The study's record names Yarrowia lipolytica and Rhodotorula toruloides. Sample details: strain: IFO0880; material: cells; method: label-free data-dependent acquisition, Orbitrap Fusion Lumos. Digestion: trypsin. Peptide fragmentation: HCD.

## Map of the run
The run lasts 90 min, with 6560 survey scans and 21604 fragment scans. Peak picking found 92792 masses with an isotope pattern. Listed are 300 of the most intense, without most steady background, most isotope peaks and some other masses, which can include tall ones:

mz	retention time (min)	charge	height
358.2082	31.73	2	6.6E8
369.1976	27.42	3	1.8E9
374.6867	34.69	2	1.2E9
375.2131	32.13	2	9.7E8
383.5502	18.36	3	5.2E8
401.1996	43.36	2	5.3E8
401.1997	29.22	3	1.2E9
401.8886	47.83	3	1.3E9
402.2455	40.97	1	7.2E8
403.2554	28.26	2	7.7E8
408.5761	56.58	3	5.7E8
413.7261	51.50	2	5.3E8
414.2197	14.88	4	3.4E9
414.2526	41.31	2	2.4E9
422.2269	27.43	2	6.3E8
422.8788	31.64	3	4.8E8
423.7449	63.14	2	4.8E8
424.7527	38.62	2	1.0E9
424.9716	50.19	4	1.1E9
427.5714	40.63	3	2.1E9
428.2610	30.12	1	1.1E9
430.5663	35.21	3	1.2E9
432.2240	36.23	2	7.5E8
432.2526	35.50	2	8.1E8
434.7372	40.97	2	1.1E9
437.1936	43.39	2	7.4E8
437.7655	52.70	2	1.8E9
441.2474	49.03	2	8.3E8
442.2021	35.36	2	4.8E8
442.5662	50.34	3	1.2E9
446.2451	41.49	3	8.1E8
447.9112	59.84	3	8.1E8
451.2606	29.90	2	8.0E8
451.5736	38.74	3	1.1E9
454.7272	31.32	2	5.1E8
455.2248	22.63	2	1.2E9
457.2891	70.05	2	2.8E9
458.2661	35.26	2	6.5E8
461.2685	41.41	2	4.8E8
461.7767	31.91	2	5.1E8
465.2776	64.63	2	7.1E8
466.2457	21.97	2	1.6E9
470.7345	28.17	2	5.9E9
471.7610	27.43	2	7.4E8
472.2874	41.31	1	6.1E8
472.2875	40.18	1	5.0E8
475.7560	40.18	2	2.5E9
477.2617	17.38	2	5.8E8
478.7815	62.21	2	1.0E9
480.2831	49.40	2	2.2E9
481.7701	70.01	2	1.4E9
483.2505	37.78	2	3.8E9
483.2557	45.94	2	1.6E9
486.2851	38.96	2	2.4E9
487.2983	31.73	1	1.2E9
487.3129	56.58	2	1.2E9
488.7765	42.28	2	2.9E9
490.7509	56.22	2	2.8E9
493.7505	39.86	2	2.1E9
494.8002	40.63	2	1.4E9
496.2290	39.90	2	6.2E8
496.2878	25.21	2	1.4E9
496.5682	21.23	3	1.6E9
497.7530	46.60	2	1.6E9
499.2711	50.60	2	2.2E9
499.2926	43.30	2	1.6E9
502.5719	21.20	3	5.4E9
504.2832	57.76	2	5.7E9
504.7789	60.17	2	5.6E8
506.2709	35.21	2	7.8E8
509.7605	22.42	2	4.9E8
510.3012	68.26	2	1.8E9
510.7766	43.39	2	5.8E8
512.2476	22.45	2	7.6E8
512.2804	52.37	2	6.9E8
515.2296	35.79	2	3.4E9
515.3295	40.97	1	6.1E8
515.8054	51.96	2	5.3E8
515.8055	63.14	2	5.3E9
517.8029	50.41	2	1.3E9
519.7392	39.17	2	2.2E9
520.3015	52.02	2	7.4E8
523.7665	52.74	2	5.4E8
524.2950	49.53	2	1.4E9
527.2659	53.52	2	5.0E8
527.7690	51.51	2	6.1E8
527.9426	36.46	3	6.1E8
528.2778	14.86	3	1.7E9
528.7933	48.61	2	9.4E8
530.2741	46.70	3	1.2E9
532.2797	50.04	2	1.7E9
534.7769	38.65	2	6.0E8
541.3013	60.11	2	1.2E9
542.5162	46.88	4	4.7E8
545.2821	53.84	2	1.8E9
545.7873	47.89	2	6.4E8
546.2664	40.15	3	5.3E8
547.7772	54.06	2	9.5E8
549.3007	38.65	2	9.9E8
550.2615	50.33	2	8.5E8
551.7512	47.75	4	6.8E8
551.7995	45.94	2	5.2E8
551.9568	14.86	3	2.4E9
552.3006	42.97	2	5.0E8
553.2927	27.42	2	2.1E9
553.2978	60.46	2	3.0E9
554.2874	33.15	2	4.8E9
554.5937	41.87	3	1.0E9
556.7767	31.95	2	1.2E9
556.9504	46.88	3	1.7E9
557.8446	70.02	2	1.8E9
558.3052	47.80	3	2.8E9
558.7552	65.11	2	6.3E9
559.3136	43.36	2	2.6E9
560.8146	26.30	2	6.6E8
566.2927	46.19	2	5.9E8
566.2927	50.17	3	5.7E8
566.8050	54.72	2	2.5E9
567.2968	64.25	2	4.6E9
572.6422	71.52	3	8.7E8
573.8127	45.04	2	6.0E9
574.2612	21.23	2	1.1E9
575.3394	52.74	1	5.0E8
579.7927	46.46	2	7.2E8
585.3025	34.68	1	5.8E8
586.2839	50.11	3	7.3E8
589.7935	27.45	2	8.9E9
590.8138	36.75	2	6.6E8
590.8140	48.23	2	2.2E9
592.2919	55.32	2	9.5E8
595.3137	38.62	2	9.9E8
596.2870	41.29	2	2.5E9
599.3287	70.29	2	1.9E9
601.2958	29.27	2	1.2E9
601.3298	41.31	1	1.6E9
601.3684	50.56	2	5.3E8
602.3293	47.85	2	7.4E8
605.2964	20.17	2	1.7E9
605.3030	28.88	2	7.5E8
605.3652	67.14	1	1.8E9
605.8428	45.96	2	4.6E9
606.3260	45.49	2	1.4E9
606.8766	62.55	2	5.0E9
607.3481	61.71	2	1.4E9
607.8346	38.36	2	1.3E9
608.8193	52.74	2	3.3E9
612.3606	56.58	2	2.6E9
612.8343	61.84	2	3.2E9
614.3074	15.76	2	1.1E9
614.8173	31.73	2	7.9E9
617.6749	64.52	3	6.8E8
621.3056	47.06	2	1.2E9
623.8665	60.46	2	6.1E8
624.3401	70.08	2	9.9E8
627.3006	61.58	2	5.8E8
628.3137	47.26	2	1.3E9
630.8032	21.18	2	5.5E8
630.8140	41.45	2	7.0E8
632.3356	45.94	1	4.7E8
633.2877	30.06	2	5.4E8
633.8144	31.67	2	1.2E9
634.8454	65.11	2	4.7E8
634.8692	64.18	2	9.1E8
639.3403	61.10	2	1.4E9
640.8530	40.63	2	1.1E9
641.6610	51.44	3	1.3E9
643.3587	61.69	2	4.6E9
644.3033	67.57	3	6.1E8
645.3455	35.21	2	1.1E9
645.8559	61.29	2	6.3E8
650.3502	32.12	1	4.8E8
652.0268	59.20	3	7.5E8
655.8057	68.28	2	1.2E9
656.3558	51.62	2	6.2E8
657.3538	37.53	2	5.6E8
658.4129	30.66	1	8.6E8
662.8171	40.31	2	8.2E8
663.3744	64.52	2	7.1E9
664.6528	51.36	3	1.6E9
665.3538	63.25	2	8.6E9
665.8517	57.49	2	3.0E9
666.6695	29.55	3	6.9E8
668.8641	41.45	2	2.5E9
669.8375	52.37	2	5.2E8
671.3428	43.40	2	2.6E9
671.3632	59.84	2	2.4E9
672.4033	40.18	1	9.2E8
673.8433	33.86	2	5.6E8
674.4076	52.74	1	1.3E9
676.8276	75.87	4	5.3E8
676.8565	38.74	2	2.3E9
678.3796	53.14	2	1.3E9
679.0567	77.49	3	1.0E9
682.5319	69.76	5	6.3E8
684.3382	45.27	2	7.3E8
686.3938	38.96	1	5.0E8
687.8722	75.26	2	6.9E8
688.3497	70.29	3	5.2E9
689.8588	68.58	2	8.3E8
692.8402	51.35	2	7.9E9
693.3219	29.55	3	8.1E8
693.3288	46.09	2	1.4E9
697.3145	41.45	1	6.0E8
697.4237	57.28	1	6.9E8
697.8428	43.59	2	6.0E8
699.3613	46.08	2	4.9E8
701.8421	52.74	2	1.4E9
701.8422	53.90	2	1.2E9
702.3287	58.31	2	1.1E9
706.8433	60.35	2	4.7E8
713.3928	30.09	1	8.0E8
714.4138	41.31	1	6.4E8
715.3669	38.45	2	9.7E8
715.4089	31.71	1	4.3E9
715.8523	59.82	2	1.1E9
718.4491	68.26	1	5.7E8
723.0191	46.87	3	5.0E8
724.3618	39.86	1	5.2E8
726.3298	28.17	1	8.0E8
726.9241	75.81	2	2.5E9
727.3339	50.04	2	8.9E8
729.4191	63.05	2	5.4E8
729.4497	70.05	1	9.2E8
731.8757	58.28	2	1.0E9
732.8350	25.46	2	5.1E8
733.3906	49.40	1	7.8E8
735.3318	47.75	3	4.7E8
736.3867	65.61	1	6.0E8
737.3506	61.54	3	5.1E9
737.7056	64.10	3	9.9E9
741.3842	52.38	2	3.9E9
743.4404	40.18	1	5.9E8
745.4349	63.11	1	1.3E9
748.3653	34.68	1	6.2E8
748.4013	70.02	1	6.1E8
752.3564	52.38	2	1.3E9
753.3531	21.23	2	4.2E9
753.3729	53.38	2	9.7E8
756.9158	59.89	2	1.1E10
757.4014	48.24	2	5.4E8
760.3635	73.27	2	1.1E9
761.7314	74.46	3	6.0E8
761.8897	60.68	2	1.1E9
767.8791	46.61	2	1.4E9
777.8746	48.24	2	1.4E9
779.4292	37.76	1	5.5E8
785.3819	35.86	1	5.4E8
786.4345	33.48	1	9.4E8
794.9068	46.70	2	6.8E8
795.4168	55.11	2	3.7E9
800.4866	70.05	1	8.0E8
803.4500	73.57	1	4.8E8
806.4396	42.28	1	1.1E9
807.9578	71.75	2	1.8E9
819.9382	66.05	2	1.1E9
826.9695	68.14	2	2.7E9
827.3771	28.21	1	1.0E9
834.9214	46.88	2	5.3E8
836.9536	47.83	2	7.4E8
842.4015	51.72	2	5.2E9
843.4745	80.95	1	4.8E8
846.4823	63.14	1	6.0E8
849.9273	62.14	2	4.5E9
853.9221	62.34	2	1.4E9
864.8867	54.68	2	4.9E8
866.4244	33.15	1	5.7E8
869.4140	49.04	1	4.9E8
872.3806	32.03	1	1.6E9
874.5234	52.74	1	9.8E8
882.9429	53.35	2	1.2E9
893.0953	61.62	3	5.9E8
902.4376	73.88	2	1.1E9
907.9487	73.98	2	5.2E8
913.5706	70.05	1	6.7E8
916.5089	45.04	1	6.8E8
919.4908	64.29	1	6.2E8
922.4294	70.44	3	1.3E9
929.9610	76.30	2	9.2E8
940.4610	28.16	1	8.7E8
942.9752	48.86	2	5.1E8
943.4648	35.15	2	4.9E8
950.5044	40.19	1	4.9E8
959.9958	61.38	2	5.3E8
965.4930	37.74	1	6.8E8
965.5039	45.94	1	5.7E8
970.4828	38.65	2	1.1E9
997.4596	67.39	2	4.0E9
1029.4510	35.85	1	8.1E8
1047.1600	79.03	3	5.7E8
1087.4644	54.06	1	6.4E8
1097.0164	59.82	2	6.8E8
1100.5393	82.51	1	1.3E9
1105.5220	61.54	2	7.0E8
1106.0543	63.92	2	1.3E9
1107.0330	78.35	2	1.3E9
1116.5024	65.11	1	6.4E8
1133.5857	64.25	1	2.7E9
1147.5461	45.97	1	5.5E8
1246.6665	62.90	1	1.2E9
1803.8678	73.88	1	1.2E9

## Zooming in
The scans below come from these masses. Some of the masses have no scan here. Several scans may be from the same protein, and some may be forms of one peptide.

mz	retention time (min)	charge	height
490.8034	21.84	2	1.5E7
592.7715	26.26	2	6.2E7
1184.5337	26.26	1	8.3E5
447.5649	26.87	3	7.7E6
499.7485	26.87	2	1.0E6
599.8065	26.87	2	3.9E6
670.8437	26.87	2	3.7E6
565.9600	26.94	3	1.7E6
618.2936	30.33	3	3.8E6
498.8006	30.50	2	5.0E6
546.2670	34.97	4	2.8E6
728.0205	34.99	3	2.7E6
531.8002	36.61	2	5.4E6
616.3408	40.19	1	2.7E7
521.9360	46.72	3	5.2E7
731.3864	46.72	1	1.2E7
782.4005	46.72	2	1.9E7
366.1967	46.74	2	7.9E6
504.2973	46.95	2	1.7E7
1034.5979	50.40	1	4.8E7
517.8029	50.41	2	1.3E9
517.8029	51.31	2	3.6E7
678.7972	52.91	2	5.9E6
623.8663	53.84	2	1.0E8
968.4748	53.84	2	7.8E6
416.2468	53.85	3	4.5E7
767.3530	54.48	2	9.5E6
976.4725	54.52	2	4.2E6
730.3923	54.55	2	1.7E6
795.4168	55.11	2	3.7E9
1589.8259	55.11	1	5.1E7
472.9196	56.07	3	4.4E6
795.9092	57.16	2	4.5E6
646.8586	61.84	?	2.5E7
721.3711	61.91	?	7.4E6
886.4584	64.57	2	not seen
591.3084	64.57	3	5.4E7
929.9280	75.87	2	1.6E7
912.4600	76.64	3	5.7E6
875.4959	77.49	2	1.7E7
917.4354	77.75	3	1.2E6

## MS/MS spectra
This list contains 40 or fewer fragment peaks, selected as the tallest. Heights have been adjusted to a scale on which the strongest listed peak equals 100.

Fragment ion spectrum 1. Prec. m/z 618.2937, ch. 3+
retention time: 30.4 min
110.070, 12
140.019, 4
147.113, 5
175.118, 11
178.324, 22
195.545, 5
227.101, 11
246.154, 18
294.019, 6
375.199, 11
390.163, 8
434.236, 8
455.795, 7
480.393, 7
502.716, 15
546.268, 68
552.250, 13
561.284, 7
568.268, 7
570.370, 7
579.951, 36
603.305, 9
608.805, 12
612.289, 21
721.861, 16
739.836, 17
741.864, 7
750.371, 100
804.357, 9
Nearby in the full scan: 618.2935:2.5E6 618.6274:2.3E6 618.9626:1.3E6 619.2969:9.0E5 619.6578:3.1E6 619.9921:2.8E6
Fragment matches: 750.371 y6, 546.268 y14+++, 579.951 y15+++, 612.289 parent-H2O+++, 246.154 y2, 739.836 b13++, 721.861 y12++, 502.716 b9++, 552.250 b10++, 110.070 immonium H, 175.118 y1, 375.199 y3, 603.305 y5, 804.357 b14++
Top hit: DTHGHRDGQVFLDEAR (90%)
Source protein: Lysophospholipase (FGENESH: predicted gene_5.359, A0A0K3CDG8)

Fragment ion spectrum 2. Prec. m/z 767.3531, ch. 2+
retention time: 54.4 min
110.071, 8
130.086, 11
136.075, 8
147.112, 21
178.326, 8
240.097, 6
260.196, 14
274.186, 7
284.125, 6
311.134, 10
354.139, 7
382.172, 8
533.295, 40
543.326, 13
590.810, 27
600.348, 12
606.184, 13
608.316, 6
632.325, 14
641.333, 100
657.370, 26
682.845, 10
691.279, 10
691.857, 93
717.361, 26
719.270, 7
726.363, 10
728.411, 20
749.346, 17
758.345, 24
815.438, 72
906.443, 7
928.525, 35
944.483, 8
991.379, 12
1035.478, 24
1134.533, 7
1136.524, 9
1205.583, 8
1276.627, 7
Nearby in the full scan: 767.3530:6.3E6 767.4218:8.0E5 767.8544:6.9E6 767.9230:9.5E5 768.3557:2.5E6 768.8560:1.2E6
Fragment matches: 641.333 y12++, 691.857 y13++, 815.438 y8, 533.295 y10++, 928.525 y9, 590.810 y11++, 657.370 y6, 758.345 parent-H2O++, 147.112 y1, 728.411 y7, 260.196 y2, 632.325 y12-H2O++, 543.326 y4, 606.184 b5, 600.348 y5, 991.379 b10, 130.086 y1-NH3, 682.845 y13-H2O++, 110.071 immonium H, 719.270 b6, 354.139 int(TDH)
Top hit: C(+47.98)TTDHISAGGPWLK (90%)
Source protein: Aconitate hydratase, mitochondrial (AAT19DRAFT_11624, A0A2S9ZW40)

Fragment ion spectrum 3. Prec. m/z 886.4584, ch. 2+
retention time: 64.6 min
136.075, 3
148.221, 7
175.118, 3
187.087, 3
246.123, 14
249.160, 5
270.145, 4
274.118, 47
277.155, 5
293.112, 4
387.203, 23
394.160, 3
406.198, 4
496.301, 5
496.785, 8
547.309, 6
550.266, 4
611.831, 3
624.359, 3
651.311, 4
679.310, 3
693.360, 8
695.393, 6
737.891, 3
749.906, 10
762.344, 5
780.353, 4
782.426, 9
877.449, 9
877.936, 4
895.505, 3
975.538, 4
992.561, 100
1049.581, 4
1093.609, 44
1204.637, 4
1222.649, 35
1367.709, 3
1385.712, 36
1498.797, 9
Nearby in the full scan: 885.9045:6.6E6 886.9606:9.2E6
Fragment matches: 992.561 y9, 274.118 b2, 1093.609 y10, 1385.712 y12, 1222.649 y11, 387.203 b3, 246.123 a2, 749.906 y13++, 877.449 parent-H2O++, 782.426 y7, 1498.797 y13, 693.360 y12++, 496.785 y9++, 547.309 y10++, 695.393 y6, 762.344 b6-H2O, 249.160 int(LY-CO), 496.301 y4, 277.155 int(LY), 877.936 parent-NH3++, 293.112 int(YE), 550.266 b4, 1204.637 y11-H2O, 406.198 int(LYE), 975.538 y9-NH3, 780.353 b6, 651.311 a5, 895.505 y8, 175.118 y1, 624.359 y5, 394.160 int(YET), 136.075 immonium Y, 1367.709 y12-H2O, 611.831 y11++, 679.310 b5
Top hit: SWLYETPLSAQHALR (99%)
Source protein: Rho GTPase activation protein (AAT19DRAFT_12583, A0A2T0AGP9)

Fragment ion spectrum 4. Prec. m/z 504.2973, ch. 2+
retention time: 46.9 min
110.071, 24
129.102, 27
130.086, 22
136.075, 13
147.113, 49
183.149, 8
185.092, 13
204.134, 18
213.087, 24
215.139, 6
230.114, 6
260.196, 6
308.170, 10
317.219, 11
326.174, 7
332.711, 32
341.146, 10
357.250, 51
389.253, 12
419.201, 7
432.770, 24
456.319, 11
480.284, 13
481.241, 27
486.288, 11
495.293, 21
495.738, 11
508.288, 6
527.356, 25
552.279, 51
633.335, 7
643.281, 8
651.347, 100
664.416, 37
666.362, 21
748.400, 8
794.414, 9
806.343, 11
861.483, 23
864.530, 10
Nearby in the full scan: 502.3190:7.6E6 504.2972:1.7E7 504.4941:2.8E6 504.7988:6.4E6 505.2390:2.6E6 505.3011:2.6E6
Fragment matches: 651.347 b6, 357.250 y3, 552.279 b5, 147.113 y1, 664.416 y6, 332.711 y6++, 129.102 y1-H2O, 481.241 b4, 527.356 y5, 110.071 immonium H, 432.770 y8++, 213.087 b2-H2O, 861.483 b8, 130.086 y1-NH3, 495.293 parent-H2O++, 389.253 y7++, 456.319 y4, 308.170 int(HAV), 864.530 y8, 748.400 b7, 326.174 b6++, 633.335 b6-H2O, 260.196 y2
Top hit: (+42.01)-TSLHAVPIK (99%)
Source protein: Phospholipid/glycerol acyltransferase domain-containing protein (FGENESH: predicted gene_1.50, A0A0K3C3P0)

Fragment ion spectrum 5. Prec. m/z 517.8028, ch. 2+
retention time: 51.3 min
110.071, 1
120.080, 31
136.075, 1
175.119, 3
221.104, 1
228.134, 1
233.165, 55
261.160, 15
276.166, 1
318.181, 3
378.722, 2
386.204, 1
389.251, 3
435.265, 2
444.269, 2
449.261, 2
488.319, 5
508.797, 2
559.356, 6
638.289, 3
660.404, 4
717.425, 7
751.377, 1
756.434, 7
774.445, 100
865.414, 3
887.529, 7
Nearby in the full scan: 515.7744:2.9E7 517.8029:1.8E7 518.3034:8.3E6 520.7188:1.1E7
Fragment matches: 774.445 y8, 233.165 a2, 120.080 immonium F, 261.160 b2, 887.529 y9, 717.425 y7, 756.434 y8-H2O, 559.356 y5, 488.319 y4, 660.404 y6, 389.251 y3, 175.119 y1, 318.181 b3, 508.797 parent-H2O++, 435.265 y9-H2O++, 444.269 y9++, 378.722 y8-H2O++, 276.166 y2, 228.134 int(LGG)
Top hit: FLGGTAVITR (99%)
Source protein: Aconitate hydratase, mitochondrial (AAT19DRAFT_11624, A0A2S9ZW40)

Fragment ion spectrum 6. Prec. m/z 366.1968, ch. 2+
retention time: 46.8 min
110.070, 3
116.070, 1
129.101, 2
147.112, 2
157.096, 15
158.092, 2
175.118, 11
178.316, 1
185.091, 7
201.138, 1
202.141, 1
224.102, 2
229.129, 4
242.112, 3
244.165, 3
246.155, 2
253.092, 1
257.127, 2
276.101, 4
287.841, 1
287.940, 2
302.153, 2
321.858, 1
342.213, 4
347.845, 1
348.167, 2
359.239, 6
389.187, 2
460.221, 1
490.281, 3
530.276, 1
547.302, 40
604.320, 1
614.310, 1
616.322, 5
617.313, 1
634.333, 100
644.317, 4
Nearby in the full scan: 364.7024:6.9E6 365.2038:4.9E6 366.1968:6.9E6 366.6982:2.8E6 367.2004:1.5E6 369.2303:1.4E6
Fragment matches: 634.333 y6, 547.302 y5, 157.096 a2, 175.118 y1, 185.091 b2, 359.239 y3, 616.322 y6-H2O, 276.101 int(SGM), 229.129 y2-NH3, 342.213 y3-NH3, 242.112 b3, 490.281 y4, 158.092 y1-NH3, 224.102 b3-H2O, 389.187 int(SGML), 246.155 y2, 302.153 int(GML), 617.313 y6-NH3, 530.276 y5-NH3
Top hit: PSGMLAR (99%)
Source protein: Rho GDP-dissociation inhibitor (AAT19DRAFT_15022, A0A061ARP6)

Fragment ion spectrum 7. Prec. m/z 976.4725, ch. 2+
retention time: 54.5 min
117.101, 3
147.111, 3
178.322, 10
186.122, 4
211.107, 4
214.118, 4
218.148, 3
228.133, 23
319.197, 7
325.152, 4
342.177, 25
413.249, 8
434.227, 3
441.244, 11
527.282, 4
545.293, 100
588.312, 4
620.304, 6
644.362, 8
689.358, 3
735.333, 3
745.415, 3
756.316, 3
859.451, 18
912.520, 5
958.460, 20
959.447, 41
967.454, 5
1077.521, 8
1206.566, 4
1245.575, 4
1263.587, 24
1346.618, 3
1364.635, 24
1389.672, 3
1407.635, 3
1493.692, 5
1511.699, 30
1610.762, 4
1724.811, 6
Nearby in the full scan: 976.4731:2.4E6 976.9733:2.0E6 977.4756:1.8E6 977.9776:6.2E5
Fragment matches: 545.293 y5, 1511.699 y13, 342.177 b3, 1364.635 y12, 1263.587 y11, 228.133 b2, 859.451 y8, 441.244 b4, 644.362 y6, 413.249 a4, 1077.521 y9, 319.197 y3, 1724.811 y15, 1493.692 y13-H2O, 1245.575 y11-H2O, 211.107 b2-NH3, 186.122 int(NV-CO), 588.312 b5, 527.282 y5-H2O, 214.118 int(NV), 1610.762 y14, 325.152 b3-NH3, 1206.566 y10, 745.415 y7, 218.148 y2, 147.111 y1, 689.358 b6, 1407.635 b12, 1346.618 y12-H2O
Top hit: VQNVFTGEW(+31.99)NTVPETAK (90%)
Source protein: Aconitate hydratase, mitochondrial (AAT19DRAFT_11624, A0A2S9ZW40)

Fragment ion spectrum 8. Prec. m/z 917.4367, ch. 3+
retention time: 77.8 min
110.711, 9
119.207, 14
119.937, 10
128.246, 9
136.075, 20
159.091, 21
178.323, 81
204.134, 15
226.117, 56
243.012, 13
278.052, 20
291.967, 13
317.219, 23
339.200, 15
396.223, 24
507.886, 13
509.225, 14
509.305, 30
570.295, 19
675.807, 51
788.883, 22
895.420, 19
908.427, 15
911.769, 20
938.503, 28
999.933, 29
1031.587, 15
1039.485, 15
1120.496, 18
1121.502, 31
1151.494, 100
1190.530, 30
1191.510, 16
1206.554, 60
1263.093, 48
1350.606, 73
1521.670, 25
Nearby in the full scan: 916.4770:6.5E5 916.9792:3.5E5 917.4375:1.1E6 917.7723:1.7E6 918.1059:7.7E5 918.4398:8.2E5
Fragment matches: 1350.606 y11, 1206.554 y21++, 226.117 b2, 675.807 y11++, 1263.093 y22++, 1121.502 y19++, 509.305 b5, 999.933 y16++, 938.503 b9, 1521.670 y13, 396.223 b4, 317.219 y3, 159.091 immonium W, 136.075 immonium Y, 911.769 parent-NH3+++, 339.200 b3, 204.134 y2
Top hit: PQIGIGSVWYQGNPC(+125.05)NNHLDDLGK (90%)
Source protein: dihydroxy-acid dehydratase (AAT19DRAFT_14626, A0A2T0A8E1)

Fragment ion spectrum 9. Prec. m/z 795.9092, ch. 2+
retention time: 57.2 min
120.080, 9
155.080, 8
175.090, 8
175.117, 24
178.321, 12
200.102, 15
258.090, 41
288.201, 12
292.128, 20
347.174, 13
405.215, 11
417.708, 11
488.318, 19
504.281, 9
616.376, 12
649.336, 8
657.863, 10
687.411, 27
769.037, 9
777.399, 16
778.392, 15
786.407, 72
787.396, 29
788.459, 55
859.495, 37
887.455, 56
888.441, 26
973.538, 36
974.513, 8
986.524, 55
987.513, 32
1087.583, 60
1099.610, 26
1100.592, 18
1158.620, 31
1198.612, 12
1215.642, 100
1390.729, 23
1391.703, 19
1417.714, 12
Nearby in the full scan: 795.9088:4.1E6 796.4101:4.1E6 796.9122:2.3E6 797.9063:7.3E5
Fragment matches: 786.407 y7, 887.455 y8, 986.524 y9, 787.396 parent-NH3++, 1099.610 y10, 175.117 y1, 1390.729 y13, 292.128 int(SGF), 288.201 y2, 405.215 int(SGFI), 120.080 immonium F
Top hit: AQ(+0.98)SGFIVTPGSEQIR (55%)
Source protein: Aconitate hydratase, mitochondrial (AAT19DRAFT_11624, A0A2S9ZW40), if the peptide is right

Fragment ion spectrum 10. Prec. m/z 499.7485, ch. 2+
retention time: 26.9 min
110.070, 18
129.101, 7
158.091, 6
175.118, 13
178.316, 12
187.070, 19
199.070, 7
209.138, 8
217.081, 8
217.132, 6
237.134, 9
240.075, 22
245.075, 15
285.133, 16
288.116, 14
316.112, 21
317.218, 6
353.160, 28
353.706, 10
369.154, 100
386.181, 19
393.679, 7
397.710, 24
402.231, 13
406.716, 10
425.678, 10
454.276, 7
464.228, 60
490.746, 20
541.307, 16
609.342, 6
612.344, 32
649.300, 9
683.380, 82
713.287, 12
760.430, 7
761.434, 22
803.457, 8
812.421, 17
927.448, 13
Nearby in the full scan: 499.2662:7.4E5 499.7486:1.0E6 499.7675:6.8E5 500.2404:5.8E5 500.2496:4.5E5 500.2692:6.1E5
Fragment matches: 683.380 y7, 464.228 y9++, 612.344 y6, 397.710 y8-H2O++, 316.112 b3, 490.746 parent-H2O++, 187.070 b2, 110.070 immonium H, 812.421 y8, 541.307 y5, 245.075 int(DE), 288.116 a3, 927.448 y9, 406.716 y8++, 217.081 int(DE-CO), 454.276 y4, 129.101 y1-H2O, 317.218 y3
Top hit: ADEAASHGLK (99%)
Source protein: Aconitate hydratase, mitochondrial (AAT19DRAFT_11624, A0A2S9ZW40)

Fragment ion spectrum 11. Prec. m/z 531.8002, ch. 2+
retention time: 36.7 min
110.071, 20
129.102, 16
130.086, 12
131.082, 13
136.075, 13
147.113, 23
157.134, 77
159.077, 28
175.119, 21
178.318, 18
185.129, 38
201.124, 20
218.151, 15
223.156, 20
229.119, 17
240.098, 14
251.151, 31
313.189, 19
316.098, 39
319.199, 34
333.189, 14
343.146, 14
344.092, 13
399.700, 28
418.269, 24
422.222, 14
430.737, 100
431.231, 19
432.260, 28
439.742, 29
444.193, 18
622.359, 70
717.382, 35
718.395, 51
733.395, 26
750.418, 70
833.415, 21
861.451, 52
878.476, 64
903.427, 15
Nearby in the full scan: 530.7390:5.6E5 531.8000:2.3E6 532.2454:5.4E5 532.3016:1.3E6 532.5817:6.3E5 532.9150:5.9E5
Fragment matches: 430.737 y8-H2O++, 157.134 a2, 750.418 y7, 622.359 y6, 878.476 y8, 861.451 y8-NH3, 185.129 b2, 319.199 y3, 439.742 y8++, 733.395 y7-NH3, 418.269 y4, 147.113 y1, 201.124 y2-NH3, 431.231 y8-NH3++, 313.189 b3, 129.102 y1-H2O, 218.151 y2, 130.086 y1-NH3
Top hit: ALQQGFVTAK (99%)
Source protein: Guanine nucleotide-binding protein-like 1 (AAT19DRAFT_14253, A0A2T0AB45)

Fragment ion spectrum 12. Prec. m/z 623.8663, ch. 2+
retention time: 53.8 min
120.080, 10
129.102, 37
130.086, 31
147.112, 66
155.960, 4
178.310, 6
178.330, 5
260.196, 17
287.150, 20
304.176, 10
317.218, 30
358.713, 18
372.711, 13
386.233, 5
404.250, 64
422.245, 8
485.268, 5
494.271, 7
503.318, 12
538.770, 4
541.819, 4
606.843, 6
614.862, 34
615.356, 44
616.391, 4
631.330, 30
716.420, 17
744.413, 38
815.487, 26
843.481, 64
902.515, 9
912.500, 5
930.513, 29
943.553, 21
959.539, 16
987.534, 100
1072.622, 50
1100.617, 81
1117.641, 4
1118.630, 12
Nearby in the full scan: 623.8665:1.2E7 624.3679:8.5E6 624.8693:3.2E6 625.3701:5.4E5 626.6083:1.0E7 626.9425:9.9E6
Fragment matches: 987.534 b9, 1100.617 b10, 147.112 y1, 843.481 b7, 404.250 y4, 1072.622 a10, 615.356 parent-NH3++, 744.413 b6, 129.102 y1-H2O, 614.862 parent-H2O++, 130.086 y1-NH3, 631.330 b5, 317.218 y3, 930.513 b8, 815.487 a7, 943.553 y9, 287.150 b2-NH3, 716.420 a6, 260.196 y2, 959.539 a9, 372.711 b6++, 503.318 y5, 120.080 immonium F, 304.176 b2, 902.515 a8, 422.245 b7++, 494.271 b9++, 912.500 b8-H2O, 485.268 b9-H2O++
Top hit: FRVNNLVSGLK (99%)
Source protein: Rho GDP-dissociation inhibitor (AAT19DRAFT_15022, A0A061ARP6)

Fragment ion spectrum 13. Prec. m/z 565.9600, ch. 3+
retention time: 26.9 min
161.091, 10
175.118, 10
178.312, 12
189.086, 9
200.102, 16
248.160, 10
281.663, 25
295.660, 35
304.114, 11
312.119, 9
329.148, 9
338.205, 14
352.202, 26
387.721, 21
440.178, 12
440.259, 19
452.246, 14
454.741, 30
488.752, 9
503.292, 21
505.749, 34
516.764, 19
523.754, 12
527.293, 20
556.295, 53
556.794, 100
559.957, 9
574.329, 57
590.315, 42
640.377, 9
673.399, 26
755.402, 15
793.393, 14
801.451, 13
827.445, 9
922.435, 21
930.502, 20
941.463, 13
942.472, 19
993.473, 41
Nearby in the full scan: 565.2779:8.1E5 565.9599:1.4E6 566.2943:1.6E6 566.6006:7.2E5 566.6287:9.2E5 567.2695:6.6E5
Fragment matches: 590.315 b5, 993.473 y9, 295.660 b5++, 352.202 b6++, 922.435 y8, 387.721 b7++, 516.764 b9++, 452.246 b8++, 793.393 y7, 248.160 y2, 559.957 parent-H2O+++
Top hit: ARPQHIAEEVTSETK (90%)
Source protein: Phospholipid/glycerol acyltransferase domain-containing protein (FGENESH: predicted gene_1.50, A0A0K3C3P0)

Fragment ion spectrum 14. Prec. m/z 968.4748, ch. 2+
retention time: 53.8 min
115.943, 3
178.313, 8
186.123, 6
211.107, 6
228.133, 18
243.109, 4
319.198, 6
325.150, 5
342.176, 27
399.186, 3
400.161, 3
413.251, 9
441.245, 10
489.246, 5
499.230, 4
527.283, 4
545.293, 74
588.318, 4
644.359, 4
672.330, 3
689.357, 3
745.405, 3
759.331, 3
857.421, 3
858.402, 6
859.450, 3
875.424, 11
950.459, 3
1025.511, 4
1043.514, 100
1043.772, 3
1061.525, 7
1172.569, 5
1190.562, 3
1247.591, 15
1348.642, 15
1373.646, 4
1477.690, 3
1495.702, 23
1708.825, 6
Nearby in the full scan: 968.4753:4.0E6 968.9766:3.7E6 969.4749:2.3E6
Compared with scan 7, the neutral mass is about 16.00 Da lighter. Shared peaks include that scan's b4, b5, b6, y3, y5, y6, y7 and y8. Shifted by that mass: scan 7's y9 to 1061.525, y10 to 1190.562, y11 to 1247.591, y12 to 1348.642, y13 to 1495.702.
Fragment matches: 1043.514 y9-H2O, 545.293 y5, 342.176 b3, 1495.702 y13, 228.133 b2, 1348.642 y12, 1247.591 y11, 875.424 b8, 441.245 b4, 413.251 a4, 1061.525 y9, 858.402 b8-NH3, 1708.825 y15, 319.198 y3, 211.107 b2-NH3, 1172.569 y10-H2O, 489.246 int(QNVF), 325.150 b3-NH3, 644.359 y6, 243.109 int(QN), 1373.646 b12-H2O, 527.283 y5-H2O, 588.318 b5, 857.421 b8-H2O, 399.186 int(PETA), 1190.562 y10, 689.357 b6, 745.405 y7, 859.450 y8, 1477.690 y13-H2O, 672.330 b6-NH3
Top hit: VQNVFTGEW(+15.99)NTVPETAK (90%)
Source protein: Aconitate hydratase, mitochondrial (AAT19DRAFT_11624, A0A2S9ZW40)

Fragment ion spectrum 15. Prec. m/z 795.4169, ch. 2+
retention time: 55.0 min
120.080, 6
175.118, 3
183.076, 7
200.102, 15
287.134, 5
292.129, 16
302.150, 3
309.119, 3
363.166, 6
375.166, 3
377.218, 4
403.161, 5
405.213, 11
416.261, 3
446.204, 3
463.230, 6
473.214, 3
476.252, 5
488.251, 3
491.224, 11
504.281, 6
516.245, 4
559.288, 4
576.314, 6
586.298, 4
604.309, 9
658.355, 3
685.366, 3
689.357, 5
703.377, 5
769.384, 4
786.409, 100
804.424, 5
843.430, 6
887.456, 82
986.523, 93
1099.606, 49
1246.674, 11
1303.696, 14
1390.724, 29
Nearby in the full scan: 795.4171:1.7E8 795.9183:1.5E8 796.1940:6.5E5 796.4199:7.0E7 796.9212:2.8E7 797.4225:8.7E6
Fragment matches: 786.409 y7, 986.523 y9, 887.456 y8, 1099.606 y10, 1390.724 y13, 292.129 int(SGF), 200.102 b2, 1303.696 y12, 491.224 b5, 1246.674 y11, 405.213 int(SGFI), 604.309 b6, 183.076 b2-NH3, 463.230 a5, 120.080 immonium F, 576.314 a6, 703.377 b7, 287.134 b3, 804.424 b8, 689.357 y6, 769.384 y7-NH3, 586.298 b6-H2O, 473.214 b5-H2O, 175.118 y1, 416.261 y3, 685.366 b7-H2O
Top hit: AQSGFIVTPGSEQIR (99%)
Source protein: Aconitate hydratase, mitochondrial (AAT19DRAFT_11624, A0A2S9ZW40)

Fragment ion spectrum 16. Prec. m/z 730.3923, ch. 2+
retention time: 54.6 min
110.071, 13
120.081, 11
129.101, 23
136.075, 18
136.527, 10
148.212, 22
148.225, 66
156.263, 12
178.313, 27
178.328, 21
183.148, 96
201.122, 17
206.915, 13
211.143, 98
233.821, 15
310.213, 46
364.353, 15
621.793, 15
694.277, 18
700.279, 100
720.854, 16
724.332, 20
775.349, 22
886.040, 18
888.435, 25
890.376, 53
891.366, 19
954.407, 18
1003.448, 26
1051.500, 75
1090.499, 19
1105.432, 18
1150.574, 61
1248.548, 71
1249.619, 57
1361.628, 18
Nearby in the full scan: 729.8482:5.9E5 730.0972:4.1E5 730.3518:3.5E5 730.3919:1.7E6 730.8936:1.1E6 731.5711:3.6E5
Fragment matches: nothing assigned
Top hit: no reliable match

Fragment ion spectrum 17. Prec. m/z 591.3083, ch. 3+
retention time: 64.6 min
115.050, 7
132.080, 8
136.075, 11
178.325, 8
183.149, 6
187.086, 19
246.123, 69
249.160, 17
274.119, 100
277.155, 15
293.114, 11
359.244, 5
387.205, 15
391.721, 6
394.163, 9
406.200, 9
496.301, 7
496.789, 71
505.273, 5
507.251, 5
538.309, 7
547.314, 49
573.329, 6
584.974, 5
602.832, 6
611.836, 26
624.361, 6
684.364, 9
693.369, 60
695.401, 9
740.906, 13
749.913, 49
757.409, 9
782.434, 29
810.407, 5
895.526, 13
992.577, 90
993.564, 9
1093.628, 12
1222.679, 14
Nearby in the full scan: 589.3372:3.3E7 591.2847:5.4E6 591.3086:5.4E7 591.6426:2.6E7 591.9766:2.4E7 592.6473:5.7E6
Same neutral mass as scan 3, at another charge and at about the same time. The peaks in common include that scan's y7, y9, y9++, y10, y10++, y11++, y12++ and y13++.
Fragment matches: 274.119 b2, 992.577 y9, 496.789 y9++, 246.123 a2, 693.369 y12++, 547.314 y10++, 749.913 y13++, 782.434 y7, 611.836 y11++, 249.160 int(LY-CO), 277.155 int(LY), 387.205 b3, 1222.679 y11, 895.526 y8, 740.906 y13-H2O++, 1093.628 y10, 293.114 int(YE), 136.075 immonium Y, 695.401 y6, 406.200 int(LYE), 684.364 y12-H2O++, 394.163 int(YET), 496.301 y4, 538.309 y10-H2O++, 602.832 y11-H2O++, 624.361 y5, 391.721 y7++, 359.244 y3, 507.251 int(LYET)
Top hit: SWLYETPLSAQHALR (99%)
Source protein: Rho GTPase activation protein (AAT19DRAFT_12583, A0A2T0AGP9)

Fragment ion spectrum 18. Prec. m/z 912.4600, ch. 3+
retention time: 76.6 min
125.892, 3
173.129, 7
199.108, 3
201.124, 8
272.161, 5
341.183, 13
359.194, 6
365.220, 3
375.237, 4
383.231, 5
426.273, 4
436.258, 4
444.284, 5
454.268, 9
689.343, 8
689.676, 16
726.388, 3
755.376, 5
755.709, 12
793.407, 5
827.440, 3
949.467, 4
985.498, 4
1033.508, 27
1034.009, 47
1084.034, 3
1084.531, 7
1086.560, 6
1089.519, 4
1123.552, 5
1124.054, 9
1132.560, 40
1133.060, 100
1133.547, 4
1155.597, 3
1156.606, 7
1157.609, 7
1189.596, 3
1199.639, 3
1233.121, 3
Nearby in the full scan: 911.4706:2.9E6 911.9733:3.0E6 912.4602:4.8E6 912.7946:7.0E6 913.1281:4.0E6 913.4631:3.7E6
Fragment matches: 1133.060 y22++ 13C, 1034.009 y20++ 13C, 1132.560 y22++, 1033.508 y20++, 341.183 b4-H2O, 1124.054 y22-NH3++, 454.268 b5-H2O, 201.124 b2, 1084.531 y21++ 13C, 173.129 a2, 359.194 b4, 1086.560 y10, 272.161 b3, 1123.552 b11, 383.231 int(PTAL), 949.467 y18++, 985.498 y9, 375.237 y3, 1199.639 y11, 827.440 y7, 1084.034 y21++, 726.388 y6
Top hit: SLASLPTPAC(+125.05)GSGPTALTSATHVDLSR (99%)
Source protein: Leucine-rich repeat-containing protein 40 (FGENESH: predicted gene_3.138, A0A0K3CF64)

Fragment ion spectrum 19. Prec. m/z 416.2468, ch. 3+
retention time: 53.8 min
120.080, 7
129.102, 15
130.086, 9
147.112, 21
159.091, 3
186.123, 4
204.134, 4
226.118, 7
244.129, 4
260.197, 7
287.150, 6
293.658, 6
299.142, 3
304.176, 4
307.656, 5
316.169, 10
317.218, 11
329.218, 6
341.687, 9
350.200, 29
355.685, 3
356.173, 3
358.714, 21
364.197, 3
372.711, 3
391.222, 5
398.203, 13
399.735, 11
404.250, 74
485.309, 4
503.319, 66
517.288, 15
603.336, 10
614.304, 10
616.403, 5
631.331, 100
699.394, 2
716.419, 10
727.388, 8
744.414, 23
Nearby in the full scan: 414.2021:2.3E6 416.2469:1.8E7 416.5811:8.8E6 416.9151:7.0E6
The same neutral mass as scan 12, in a different charge state and at about the same time. Recurring here: that scan's b5, b6, b6++, y1, y2, y3, y4 and y5.
Fragment matches: 631.331 b5, 404.250 y4, 503.319 y5, 744.414 b6, 147.112 y1, 517.288 b4, 129.102 y1-H2O, 317.218 y3, 603.336 a5, 716.419 a6, 614.304 b5-NH3, 316.169 b5++, 130.086 y1-NH3, 727.388 b6-NH3, 260.197 y2, 120.080 immonium F, 226.118 int(VSG-H2O), 287.150 b2-NH3, 307.656 b5-NH3++, 616.403 y6, 304.176 b2, 485.309 y5-H2O, 244.129 int(VSG), 372.711 b6++, 364.197 b6-NH3++
Top hit: FRVNNLVSGLK (99%)
Source protein: Rho GDP-dissociation inhibitor (AAT19DRAFT_15022, A0A061ARP6)

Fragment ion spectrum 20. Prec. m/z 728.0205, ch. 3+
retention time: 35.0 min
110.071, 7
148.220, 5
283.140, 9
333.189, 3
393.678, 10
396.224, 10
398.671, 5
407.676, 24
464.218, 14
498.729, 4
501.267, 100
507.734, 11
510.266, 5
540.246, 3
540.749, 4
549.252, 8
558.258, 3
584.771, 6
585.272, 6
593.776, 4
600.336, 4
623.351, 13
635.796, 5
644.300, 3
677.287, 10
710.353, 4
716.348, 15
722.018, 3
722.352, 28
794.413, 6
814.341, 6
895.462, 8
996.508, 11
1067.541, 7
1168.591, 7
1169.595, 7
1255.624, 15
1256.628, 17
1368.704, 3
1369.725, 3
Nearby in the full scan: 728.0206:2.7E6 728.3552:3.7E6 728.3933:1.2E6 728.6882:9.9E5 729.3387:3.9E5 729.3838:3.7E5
Fragment matches: 722.352 parent-NH3+++, 407.676 b8++, 1256.628 y12 13C, 1255.624 y12, 464.218 b9++, 507.734 b10++, 996.508 y9, 677.287 b7, 895.462 y8, 549.252 b11-H2O++, 110.071 immonium H, 1067.541 y10, 1169.595 y11 13C, 1168.591 y11, 814.341 b8, 585.272 b12-H2O++ 13C, 584.771 b12-H2O++, 794.413 y7, 398.671 b8-H2O++, 593.776 b12++, 498.729 b10-H2O++, 558.258 b11++, 722.018 parent-H2O+++, 1368.704 y13, 333.189 y3, 644.300 b13++
Top hit: RSDSGSSHLSTATTNTFVSAR (90%)
Source protein: Proteophosphoglycan ppg4 (FGENESH: predicted gene_13.258, A0A0K3CPD7)

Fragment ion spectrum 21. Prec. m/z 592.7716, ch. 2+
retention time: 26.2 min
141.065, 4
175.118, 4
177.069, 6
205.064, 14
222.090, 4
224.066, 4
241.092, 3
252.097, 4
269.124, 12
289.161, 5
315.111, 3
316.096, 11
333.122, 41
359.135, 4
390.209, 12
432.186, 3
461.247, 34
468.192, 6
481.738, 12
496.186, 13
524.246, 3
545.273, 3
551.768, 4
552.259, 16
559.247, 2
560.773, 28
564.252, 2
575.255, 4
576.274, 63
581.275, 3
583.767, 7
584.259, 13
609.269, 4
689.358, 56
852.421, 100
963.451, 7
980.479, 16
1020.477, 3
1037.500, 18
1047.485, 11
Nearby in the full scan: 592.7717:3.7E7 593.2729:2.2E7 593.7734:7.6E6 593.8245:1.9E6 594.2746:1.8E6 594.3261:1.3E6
Fragment matches: 852.421 y7, 576.274 y5, 689.358 y6, 333.122 b3, 461.247 y4, 560.773 parent-CH4SO++, 1037.500 y9, 980.479 y8, 205.064 b2, 584.259 parent-NH3++, 496.186 b4, 390.209 y3, 481.738 y8-H2O++, 269.124 b3-CH4SO, 316.096 b3-NH3, 583.767 parent-H2O++, 963.451 y8-NH3, 468.192 a4, 177.069 a2, 289.161 y2, 609.269 b5, 141.065 b2-CH4SO, 175.118 y1, 1020.477 y9-NH3, 315.111 b3-H2O, 581.275 a5, 432.186 b4-CH4SO, 545.273 b5-CH4SO, 559.247 y5-NH3
Top hit: M(+15.99)GQYLDATNR (99%)
Source protein: Aconitate hydratase, mitochondrial (AAT19DRAFT_11624, A0A2S9ZW40)

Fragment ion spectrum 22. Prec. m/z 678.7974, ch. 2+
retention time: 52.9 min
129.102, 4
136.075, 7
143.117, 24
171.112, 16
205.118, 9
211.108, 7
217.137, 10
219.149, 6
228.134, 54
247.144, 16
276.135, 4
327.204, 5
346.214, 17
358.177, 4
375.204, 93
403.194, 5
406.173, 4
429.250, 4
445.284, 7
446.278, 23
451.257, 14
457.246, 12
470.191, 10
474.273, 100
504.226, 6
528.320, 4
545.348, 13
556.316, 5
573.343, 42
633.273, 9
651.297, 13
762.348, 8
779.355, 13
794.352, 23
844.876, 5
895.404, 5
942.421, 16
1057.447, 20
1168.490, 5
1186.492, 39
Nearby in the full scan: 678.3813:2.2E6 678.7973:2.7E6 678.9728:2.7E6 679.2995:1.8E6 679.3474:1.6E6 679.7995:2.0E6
Fragment matches: 1186.492 y8, 143.117 a2, 1057.447 y7, 942.421 y6, 171.112 b2, 651.297 y4, 779.355 y5, 136.075 immonium Y, 504.226 y3, 1168.490 y8-H2O
Top hit: AVEDYQFTC(+125.05)R (99%)
Source protein: TNF receptor-associated factor 6 (FGENESH: predicted gene_5.105, A0A0K3CAB6)

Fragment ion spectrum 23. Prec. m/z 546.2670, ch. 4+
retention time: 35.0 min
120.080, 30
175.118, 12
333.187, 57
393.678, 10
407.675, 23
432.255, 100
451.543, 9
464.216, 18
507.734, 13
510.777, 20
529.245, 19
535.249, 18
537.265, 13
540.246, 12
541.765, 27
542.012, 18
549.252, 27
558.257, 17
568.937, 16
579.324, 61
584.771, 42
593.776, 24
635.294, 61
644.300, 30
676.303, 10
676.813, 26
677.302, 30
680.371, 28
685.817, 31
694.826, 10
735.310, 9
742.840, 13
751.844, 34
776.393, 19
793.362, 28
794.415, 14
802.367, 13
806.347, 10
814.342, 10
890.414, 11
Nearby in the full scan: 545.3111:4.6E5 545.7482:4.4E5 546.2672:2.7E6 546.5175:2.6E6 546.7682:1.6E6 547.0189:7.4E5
Same neutral mass as scan 20, at another charge and at about the same time. The peaks in common include that scan's b8++, b9++, b10++, b11++, b12++, b13++, y3 and y7.
Fragment matches: 432.255 y4, 579.324 y5, 635.294 b13-H2O++, 333.187 y3, 584.771 b12-H2O++, 751.844 b15++, 685.817 b14-H2O++, 120.080 immonium F, 644.300 b13++, 793.362 b16-H2O++, 680.371 y6, 541.765 parent-H2O++++, 549.252 b11-H2O++, 593.776 b12++, 407.675 b8++, 535.249 b16+++, 464.216 b9++, 542.012 parent-NH3++++, 558.257 b11++, 794.415 y7, 507.734 b10++, 802.367 b16++, 742.840 b15-H2O++, 175.118 y1, 694.826 b14++, 814.342 b8
Top hit: RSDSGSSHLSTATTNTFVSAR (99%)
Source protein: Proteophosphoglycan ppg4 (FGENESH: predicted gene_13.258, A0A0K3CPD7)

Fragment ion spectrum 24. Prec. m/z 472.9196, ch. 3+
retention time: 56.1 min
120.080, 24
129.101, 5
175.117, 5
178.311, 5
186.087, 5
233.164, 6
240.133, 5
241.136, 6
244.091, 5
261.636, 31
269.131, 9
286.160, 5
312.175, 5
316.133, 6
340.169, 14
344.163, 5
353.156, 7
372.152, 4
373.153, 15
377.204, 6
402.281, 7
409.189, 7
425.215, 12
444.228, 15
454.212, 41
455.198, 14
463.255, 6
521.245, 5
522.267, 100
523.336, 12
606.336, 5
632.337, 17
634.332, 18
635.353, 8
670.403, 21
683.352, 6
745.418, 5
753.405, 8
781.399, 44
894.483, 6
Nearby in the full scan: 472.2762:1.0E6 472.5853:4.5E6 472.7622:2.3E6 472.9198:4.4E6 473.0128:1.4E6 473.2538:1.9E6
Fragment matches: 522.267 y4, 781.399 b7, 261.636 y4++, 120.080 immonium F, 634.332 b6, 425.215 y3, 753.405 a7, 635.353 y5, 353.156 b3, 894.483 b8, 606.336 a6, 521.245 b5, 175.117 y1
Top hit: TNHPALFLPYSR as its M+1 isotope (99%)
Source protein: Ribonuclease H2 subunit B (FGENESH: predicted gene_3.454, A0A0K3CBX7)

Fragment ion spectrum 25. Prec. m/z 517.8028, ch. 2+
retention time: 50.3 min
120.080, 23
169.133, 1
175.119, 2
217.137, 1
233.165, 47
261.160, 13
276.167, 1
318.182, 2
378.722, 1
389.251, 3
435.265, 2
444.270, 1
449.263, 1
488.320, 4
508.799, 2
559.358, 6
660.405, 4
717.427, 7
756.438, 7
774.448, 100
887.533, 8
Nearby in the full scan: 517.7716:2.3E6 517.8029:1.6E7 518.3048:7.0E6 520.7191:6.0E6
The same precursor as scan 5. Recurring here: that scan's y3, y4, y5, y6, y7, y8, y9 and y9++.
Fragment matches: 774.448 y8, 233.165 a2, 120.080 immonium F, 261.160 b2, 887.533 y9, 717.427 y7, 756.438 y8-H2O, 559.358 y5, 488.320 y4, 660.405 y6, 389.251 y3, 508.799 parent-H2O++, 318.182 b3, 435.265 y9-H2O++, 175.119 y1, 444.270 y9++, 378.722 y8-H2O++, 276.167 y2
Top hit: FLGGTAVITR (99%)
Source protein: Aconitate hydratase, mitochondrial (AAT19DRAFT_11624, A0A2S9ZW40)

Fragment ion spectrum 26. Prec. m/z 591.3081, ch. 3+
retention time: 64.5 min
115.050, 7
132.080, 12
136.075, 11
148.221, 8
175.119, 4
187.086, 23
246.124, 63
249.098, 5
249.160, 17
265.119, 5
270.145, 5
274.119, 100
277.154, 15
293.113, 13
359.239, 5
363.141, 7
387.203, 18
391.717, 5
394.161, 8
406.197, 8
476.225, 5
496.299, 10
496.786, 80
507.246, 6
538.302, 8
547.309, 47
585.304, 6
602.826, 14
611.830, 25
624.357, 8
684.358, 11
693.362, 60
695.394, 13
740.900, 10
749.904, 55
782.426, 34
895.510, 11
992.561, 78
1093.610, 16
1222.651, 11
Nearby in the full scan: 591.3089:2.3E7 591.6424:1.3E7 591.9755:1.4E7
Same neutral mass as scan 3, in a different charge state and at about the same time. The peaks in common include scan 3's y9, y9++, y10, y10++, y11, y11++, y12++ and y13++.
Fragment matches: 274.119 b2, 496.786 y9++, 992.561 y9, 246.124 a2, 693.362 y12++, 749.904 y13++, 547.309 y10++, 782.426 y7, 611.830 y11++, 387.203 b3, 249.160 int(LY-CO), 1093.610 y10, 277.154 int(LY), 602.826 y11-H2O++, 695.394 y6, 293.113 int(YE), 684.358 y12-H2O++, 136.075 immonium Y, 895.510 y8, 1222.651 y11, 740.900 y13-H2O++, 496.299 y4, 394.161 int(YET), 538.302 y10-H2O++, 406.197 int(LYE), 624.357 y5, 585.304 parent-H2O+++, 507.246 int(LYET), 265.119 int(YE-CO), 391.717 y7++, 359.239 y3, 175.119 y1
Top hit: SWLYETPLSAQHALR (99%)
Source protein: Rho GTPase activation protein (AAT19DRAFT_12583, A0A2T0AGP9)

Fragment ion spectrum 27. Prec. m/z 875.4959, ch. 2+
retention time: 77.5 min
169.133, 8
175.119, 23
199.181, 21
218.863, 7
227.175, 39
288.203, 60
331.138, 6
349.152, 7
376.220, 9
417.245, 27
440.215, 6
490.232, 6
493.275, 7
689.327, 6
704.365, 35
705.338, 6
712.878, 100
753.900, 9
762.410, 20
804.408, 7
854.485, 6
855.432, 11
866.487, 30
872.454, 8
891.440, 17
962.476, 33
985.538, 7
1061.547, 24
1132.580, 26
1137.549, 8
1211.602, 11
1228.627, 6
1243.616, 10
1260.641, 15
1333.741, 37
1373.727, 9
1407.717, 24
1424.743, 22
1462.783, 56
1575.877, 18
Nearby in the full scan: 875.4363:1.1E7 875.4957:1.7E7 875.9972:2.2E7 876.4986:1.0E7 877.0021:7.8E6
Fragment matches: nothing assigned
Top hit: unknown

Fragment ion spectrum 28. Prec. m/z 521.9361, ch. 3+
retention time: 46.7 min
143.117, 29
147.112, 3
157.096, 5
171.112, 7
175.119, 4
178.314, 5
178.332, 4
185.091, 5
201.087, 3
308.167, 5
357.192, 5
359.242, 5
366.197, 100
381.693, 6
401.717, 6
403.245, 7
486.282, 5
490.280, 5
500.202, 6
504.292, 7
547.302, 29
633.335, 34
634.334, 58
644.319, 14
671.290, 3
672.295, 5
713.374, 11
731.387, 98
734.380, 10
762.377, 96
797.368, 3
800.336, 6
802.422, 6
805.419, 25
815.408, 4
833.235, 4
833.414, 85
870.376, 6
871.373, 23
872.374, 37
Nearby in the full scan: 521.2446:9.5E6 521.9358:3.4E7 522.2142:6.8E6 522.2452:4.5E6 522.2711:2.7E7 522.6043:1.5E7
Relative to scan 6, the neutral mass is about 832.41 Da heavier. The two peak together, so the shorter may have broken off the longer in the ion source. Recurring here: scan 6's y1, y3, y4, y5 and y6.
Fragment matches: 366.197 y7++, 731.387 y7, 762.377 b6, 833.414 b7, 634.334 y6, 633.335 b5, 547.302 y5, 805.419 a7, 713.374 y7-H2O, 734.380 a6, 504.292 b4, 403.245 b3, 381.693 b6++, 802.422 y8, 401.717 y8++, 486.282 b4-H2O, 357.192 y7-H2O++, 185.091 int(PS), 308.167 b5-H2O++, 359.242 y3, 490.280 y4, 157.096 int(PS-CO), 815.408 b7-H2O, 175.119 y1, 201.087 int(EA)
Top hit: RFVTEEAPSGMLAR (99%)
Source protein: Rho GDP-dissociation inhibitor (AAT19DRAFT_15022, A0A061ARP6)

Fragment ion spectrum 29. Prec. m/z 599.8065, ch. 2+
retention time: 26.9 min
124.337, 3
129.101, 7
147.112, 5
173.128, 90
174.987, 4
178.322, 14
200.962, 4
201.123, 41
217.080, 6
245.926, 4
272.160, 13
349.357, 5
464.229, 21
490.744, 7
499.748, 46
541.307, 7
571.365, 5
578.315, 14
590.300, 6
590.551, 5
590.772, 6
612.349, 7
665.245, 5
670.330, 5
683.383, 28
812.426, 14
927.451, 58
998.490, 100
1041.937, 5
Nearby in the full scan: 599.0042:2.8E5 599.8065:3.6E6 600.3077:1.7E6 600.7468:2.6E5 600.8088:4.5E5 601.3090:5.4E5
Relative to scan 10, this peptide measures about 200.12 Da heavier. The two peak together, so the shorter may have broken off the longer in the ion source. Shared peaks include scan 10's y5, y6, y7, y8, y9 and y9++.
Fragment matches: 998.490 y10, 173.128 a2, 927.451 y9, 499.748 y10++, 201.123 b2, 683.383 y7, 464.229 y9++, 812.426 y8, 272.160 b3, 541.307 y5, 612.349 y6, 129.101 y1-H2O, 490.744 y10-H2O++, 147.112 y1
Top hit: SIADEAASHGLK (99%)
Source protein: Aconitate hydratase, mitochondrial (AAT19DRAFT_11624, A0A2S9ZW40)

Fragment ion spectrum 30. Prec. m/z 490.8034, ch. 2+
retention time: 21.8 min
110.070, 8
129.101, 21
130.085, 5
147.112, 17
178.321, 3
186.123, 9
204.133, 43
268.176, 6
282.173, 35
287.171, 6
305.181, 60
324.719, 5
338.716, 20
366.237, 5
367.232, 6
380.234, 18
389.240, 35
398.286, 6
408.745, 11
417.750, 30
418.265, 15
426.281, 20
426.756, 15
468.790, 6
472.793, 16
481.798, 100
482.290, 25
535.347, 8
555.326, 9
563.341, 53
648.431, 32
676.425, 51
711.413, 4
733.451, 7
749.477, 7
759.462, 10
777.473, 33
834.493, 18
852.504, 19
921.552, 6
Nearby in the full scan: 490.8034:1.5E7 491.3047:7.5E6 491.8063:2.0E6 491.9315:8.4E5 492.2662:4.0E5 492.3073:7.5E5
Fragment matches: 481.798 parent-H2O++, 305.181 y3, 563.341 b5, 676.425 b6, 204.133 y2, 389.240 b7++, 282.173 b5++, 777.473 b7, 648.431 a6, 417.750 b8++, 482.290 parent-NH3++, 129.101 y1-H2O, 338.716 b6++, 426.281 b4, 834.493 b8, 380.234 b7-H2O++, 147.112 y1, 418.265 y4, 408.745 b8-H2O++, 759.462 b7-H2O, 186.123 y2-H2O, 555.326 y5, 110.070 immonium H, 535.347 a5, 749.477 a7, 398.286 a4, 287.171 y3-H2O, 130.085 y1-NH3, 711.413 y7
Top hit: RIGVHLTGK (99%)
Source protein: Aconitate hydratase, mitochondrial (AAT19DRAFT_11624, A0A2S9ZW40)

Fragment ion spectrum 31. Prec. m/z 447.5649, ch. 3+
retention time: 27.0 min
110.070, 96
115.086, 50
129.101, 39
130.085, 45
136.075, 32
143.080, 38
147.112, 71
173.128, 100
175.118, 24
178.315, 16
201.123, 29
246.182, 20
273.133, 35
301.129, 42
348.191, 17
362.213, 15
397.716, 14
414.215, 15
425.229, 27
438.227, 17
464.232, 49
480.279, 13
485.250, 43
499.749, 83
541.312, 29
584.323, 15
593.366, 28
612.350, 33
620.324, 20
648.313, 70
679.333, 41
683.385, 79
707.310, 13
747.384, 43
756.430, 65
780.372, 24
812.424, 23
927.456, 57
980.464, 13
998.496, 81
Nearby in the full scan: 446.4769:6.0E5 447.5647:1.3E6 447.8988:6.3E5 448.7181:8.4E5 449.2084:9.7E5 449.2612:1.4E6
Against scan 29, the neutral mass is about 142.07 Da heavier. The two peak together, so the shorter may have broken off the longer in the ion source. Shared peaks include scan 29's y5, y6, y7, y8, y9, y9++, y10 and y10++.
Fragment matches: 173.128 int(SI-CO), 110.070 immonium H, 499.749 y10++, 998.496 y10, 683.385 y7, 147.112 y1, 927.456 y9, 115.086 a2, 464.232 y9++, 130.085 y1-NH3, 129.101 y1-H2O, 143.080 b2, 612.350 y6, 201.123 int(SI), 541.312 y5, 812.424 y8, 397.716 y8-H2O++
Top hit: AASIADEAASHGLK (99%)
Source protein: Aconitate hydratase, mitochondrial (AAT19DRAFT_11624, A0A2S9ZW40)
Further peaks fit a co-eluting peptide: HYIAYVK [z=2] - 246.182 y2, 301.129 b2, 414.215 b3, 485.250 b4, 593.366 y5, 648.313 b5, 747.384 b6, 756.430 y6

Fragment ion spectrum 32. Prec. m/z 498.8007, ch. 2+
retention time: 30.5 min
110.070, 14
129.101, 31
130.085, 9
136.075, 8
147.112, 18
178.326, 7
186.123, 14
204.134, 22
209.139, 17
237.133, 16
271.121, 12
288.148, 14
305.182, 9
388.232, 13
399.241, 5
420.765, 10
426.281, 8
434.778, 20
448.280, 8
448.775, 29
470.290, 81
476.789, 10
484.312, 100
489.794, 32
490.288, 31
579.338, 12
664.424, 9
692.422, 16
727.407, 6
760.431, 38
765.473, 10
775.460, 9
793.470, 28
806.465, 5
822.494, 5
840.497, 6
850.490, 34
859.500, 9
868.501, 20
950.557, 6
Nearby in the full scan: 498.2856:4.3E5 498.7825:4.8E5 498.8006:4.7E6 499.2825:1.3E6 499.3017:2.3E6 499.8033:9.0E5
Against scan 30, this peptide measures about 15.99 Da heavier. Recurring here: that scan's b4, y1, y2 and y3. Moved by the same mass: that scan's b5 to 579.338, b6 to 692.422, b7 to 793.470, b8 to 850.490, y7 to 727.407.
Fragment matches: 850.490 b8, 489.794 parent-H2O++, 490.288 parent-NH3++, 129.101 y1-H2O, 793.470 b7, 204.134 y2, 147.112 y1, 692.422 b6, 110.070 immonium H, 186.123 y2-H2O, 388.232 b7-H2O++, 579.338 b5, 765.473 a7, 775.460 b7-H2O, 305.182 y3, 664.424 a6, 130.085 y1-NH3, 426.281 b4, 727.407 y7, 840.497 y8, 822.494 y8-H2O
Top hit: RIGVH(+15.99)LTGK (90%)
Source protein: Aconitate hydratase, mitochondrial (AAT19DRAFT_11624, A0A2S9ZW40)

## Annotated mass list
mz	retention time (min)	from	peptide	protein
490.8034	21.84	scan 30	RIGVHLTGK	Aconitate hydratase, mitochondrial (A0A2S9ZW40)
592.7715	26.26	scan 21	M(+15.99)GQYLDATNR	Aconitate hydratase, mitochondrial (A0A2S9ZW40)
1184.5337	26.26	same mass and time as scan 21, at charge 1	M(+15.99)GQYLDATNR	Aconitate hydratase, mitochondrial (A0A2S9ZW40)
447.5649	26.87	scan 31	AASIADEAASHGLK	Aconitate hydratase, mitochondrial (A0A2S9ZW40)
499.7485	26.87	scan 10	ADEAASHGLK	Aconitate hydratase, mitochondrial (A0A2S9ZW40)
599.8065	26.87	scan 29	SIADEAASHGLK	Aconitate hydratase, mitochondrial (A0A2S9ZW40)
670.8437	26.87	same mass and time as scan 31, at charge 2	AASIADEAASHGLK	Aconitate hydratase, mitochondrial (A0A2S9ZW40)
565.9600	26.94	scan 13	ARPQHIAEEVTSETK	Phospholipid/glycerol acyltransferase domain-containing protein (A0A0K3C3P0)
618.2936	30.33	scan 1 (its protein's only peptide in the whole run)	DTHGHRDGQVFLDEAR	Lysophospholipase (A0A0K3CDG8) (rests on one peptide)
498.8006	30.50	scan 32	RIGVH(+15.99)LTGK	Aconitate hydratase, mitochondrial (A0A2S9ZW40)
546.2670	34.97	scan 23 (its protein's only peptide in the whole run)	RSDSGSSHLSTATTNTFVSAR	Proteophosphoglycan ppg4 (A0A0K3CPD7) (rests on one peptide)
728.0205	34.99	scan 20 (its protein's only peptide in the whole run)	RSDSGSSHLSTATTNTFVSAR	Proteophosphoglycan ppg4 (A0A0K3CPD7) (rests on one peptide)
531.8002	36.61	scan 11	ALQQGFVTAK	Guanine nucleotide-binding protein-like 1 (A0A2T0AB45)
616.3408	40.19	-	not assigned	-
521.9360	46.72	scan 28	RFVTEEAPSGMLAR	Rho GDP-dissociation inhibitor (A0A061ARP6)
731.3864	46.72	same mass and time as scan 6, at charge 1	PSGMLAR	Rho GDP-dissociation inhibitor (A0A061ARP6)
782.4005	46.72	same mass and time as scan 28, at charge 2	RFVTEEAPSGMLAR	Rho GDP-dissociation inhibitor (A0A061ARP6)
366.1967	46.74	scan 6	PSGMLAR	Rho GDP-dissociation inhibitor (A0A061ARP6)
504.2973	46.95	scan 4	(+42.01)-TSLHAVPIK	Phospholipid/glycerol acyltransferase domain-containing protein (A0A0K3C3P0)
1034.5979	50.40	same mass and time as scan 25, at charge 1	FLGGTAVITR	Aconitate hydratase, mitochondrial (A0A2S9ZW40)
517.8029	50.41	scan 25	FLGGTAVITR	Aconitate hydratase, mitochondrial (A0A2S9ZW40)
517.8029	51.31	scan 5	FLGGTAVITR	Aconitate hydratase, mitochondrial (A0A2S9ZW40)
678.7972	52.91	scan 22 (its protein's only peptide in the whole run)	AVEDYQFTC(+125.05)R	TNF receptor-associated factor 6 (A0A0K3CAB6) (rests on one peptide)
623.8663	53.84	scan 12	FRVNNLVSGLK	Rho GDP-dissociation inhibitor (A0A061ARP6)
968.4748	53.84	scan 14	VQNVFTGEW(+15.99)NTVPETAK	Aconitate hydratase, mitochondrial (A0A2S9ZW40)
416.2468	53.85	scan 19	FRVNNLVSGLK	Rho GDP-dissociation inhibitor (A0A061ARP6)
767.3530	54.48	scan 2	C(+47.98)TTDHISAGGPWLK	Aconitate hydratase, mitochondrial (A0A2S9ZW40)
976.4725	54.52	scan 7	VQNVFTGEW(+31.99)NTVPETAK	Aconitate hydratase, mitochondrial (A0A2S9ZW40)
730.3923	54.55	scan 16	not assigned	-
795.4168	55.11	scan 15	AQSGFIVTPGSEQIR	Aconitate hydratase, mitochondrial (A0A2S9ZW40)
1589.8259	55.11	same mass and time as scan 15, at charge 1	AQSGFIVTPGSEQIR	Aconitate hydratase, mitochondrial (A0A2S9ZW40)
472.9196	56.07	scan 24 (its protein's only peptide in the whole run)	TNHPALFLPYSR as its M+1 isotope	Ribonuclease H2 subunit B (A0A0K3CBX7) (rests on one peptide)
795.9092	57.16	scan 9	AQ(+0.98)SGFIVTPGSEQIR (uncertain)	Aconitate hydratase, mitochondrial (A0A2S9ZW40), if the peptide is right
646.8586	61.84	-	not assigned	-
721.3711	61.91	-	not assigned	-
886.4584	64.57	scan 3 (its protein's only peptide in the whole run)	SWLYETPLSAQHALR	Rho GTPase activation protein (A0A2T0AGP9) (rests on one peptide)
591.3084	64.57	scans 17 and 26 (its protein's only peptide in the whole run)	SWLYETPLSAQHALR	Rho GTPase activation protein (A0A2T0AGP9) (rests on one peptide)
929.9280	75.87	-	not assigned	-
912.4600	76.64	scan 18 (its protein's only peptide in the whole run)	SLASLPTPAC(+125.05)GSGPTALTSATHVDLSR	Leucine-rich repeat-containing protein 40 (A0A0K3CF64) (rests on one peptide)
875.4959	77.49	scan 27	not assigned	-
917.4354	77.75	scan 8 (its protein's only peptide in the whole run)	PQIGIGSVWYQGNPC(+125.05)NNHLDDLGK	dihydroxy-acid dehydratase (A0A2T0A8E1) (rests on one peptide)

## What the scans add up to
- Scans 2, 5, 7, 10, 14, 15, 21, 25, 29, 30, 31 and 32: 9 peptides of Aconitate hydratase, mitochondrial (AAT19DRAFT_11624, A0A2S9ZW40). These scans cover residues 231-239, 305-314, 398-426, 594-607, 634-650 and 683-692 of its 783 residues. Scan 9 may belong here too.
- Scans 4 and 13: 2 peptides of Phospholipid/glycerol acyltransferase domain-containing protein (FGENESH: predicted gene_1.50, A0A0K3C3P0). These scans cover residues 2-10 and 312-326 of its 398 residues.
- Scans 6, 12, 19 and 28: 3 peptides of Rho GDP-dissociation inhibitor (AAT19DRAFT_15022, A0A061ARP6). These scans cover residues 117-127 and 159-172 of its 203 residues.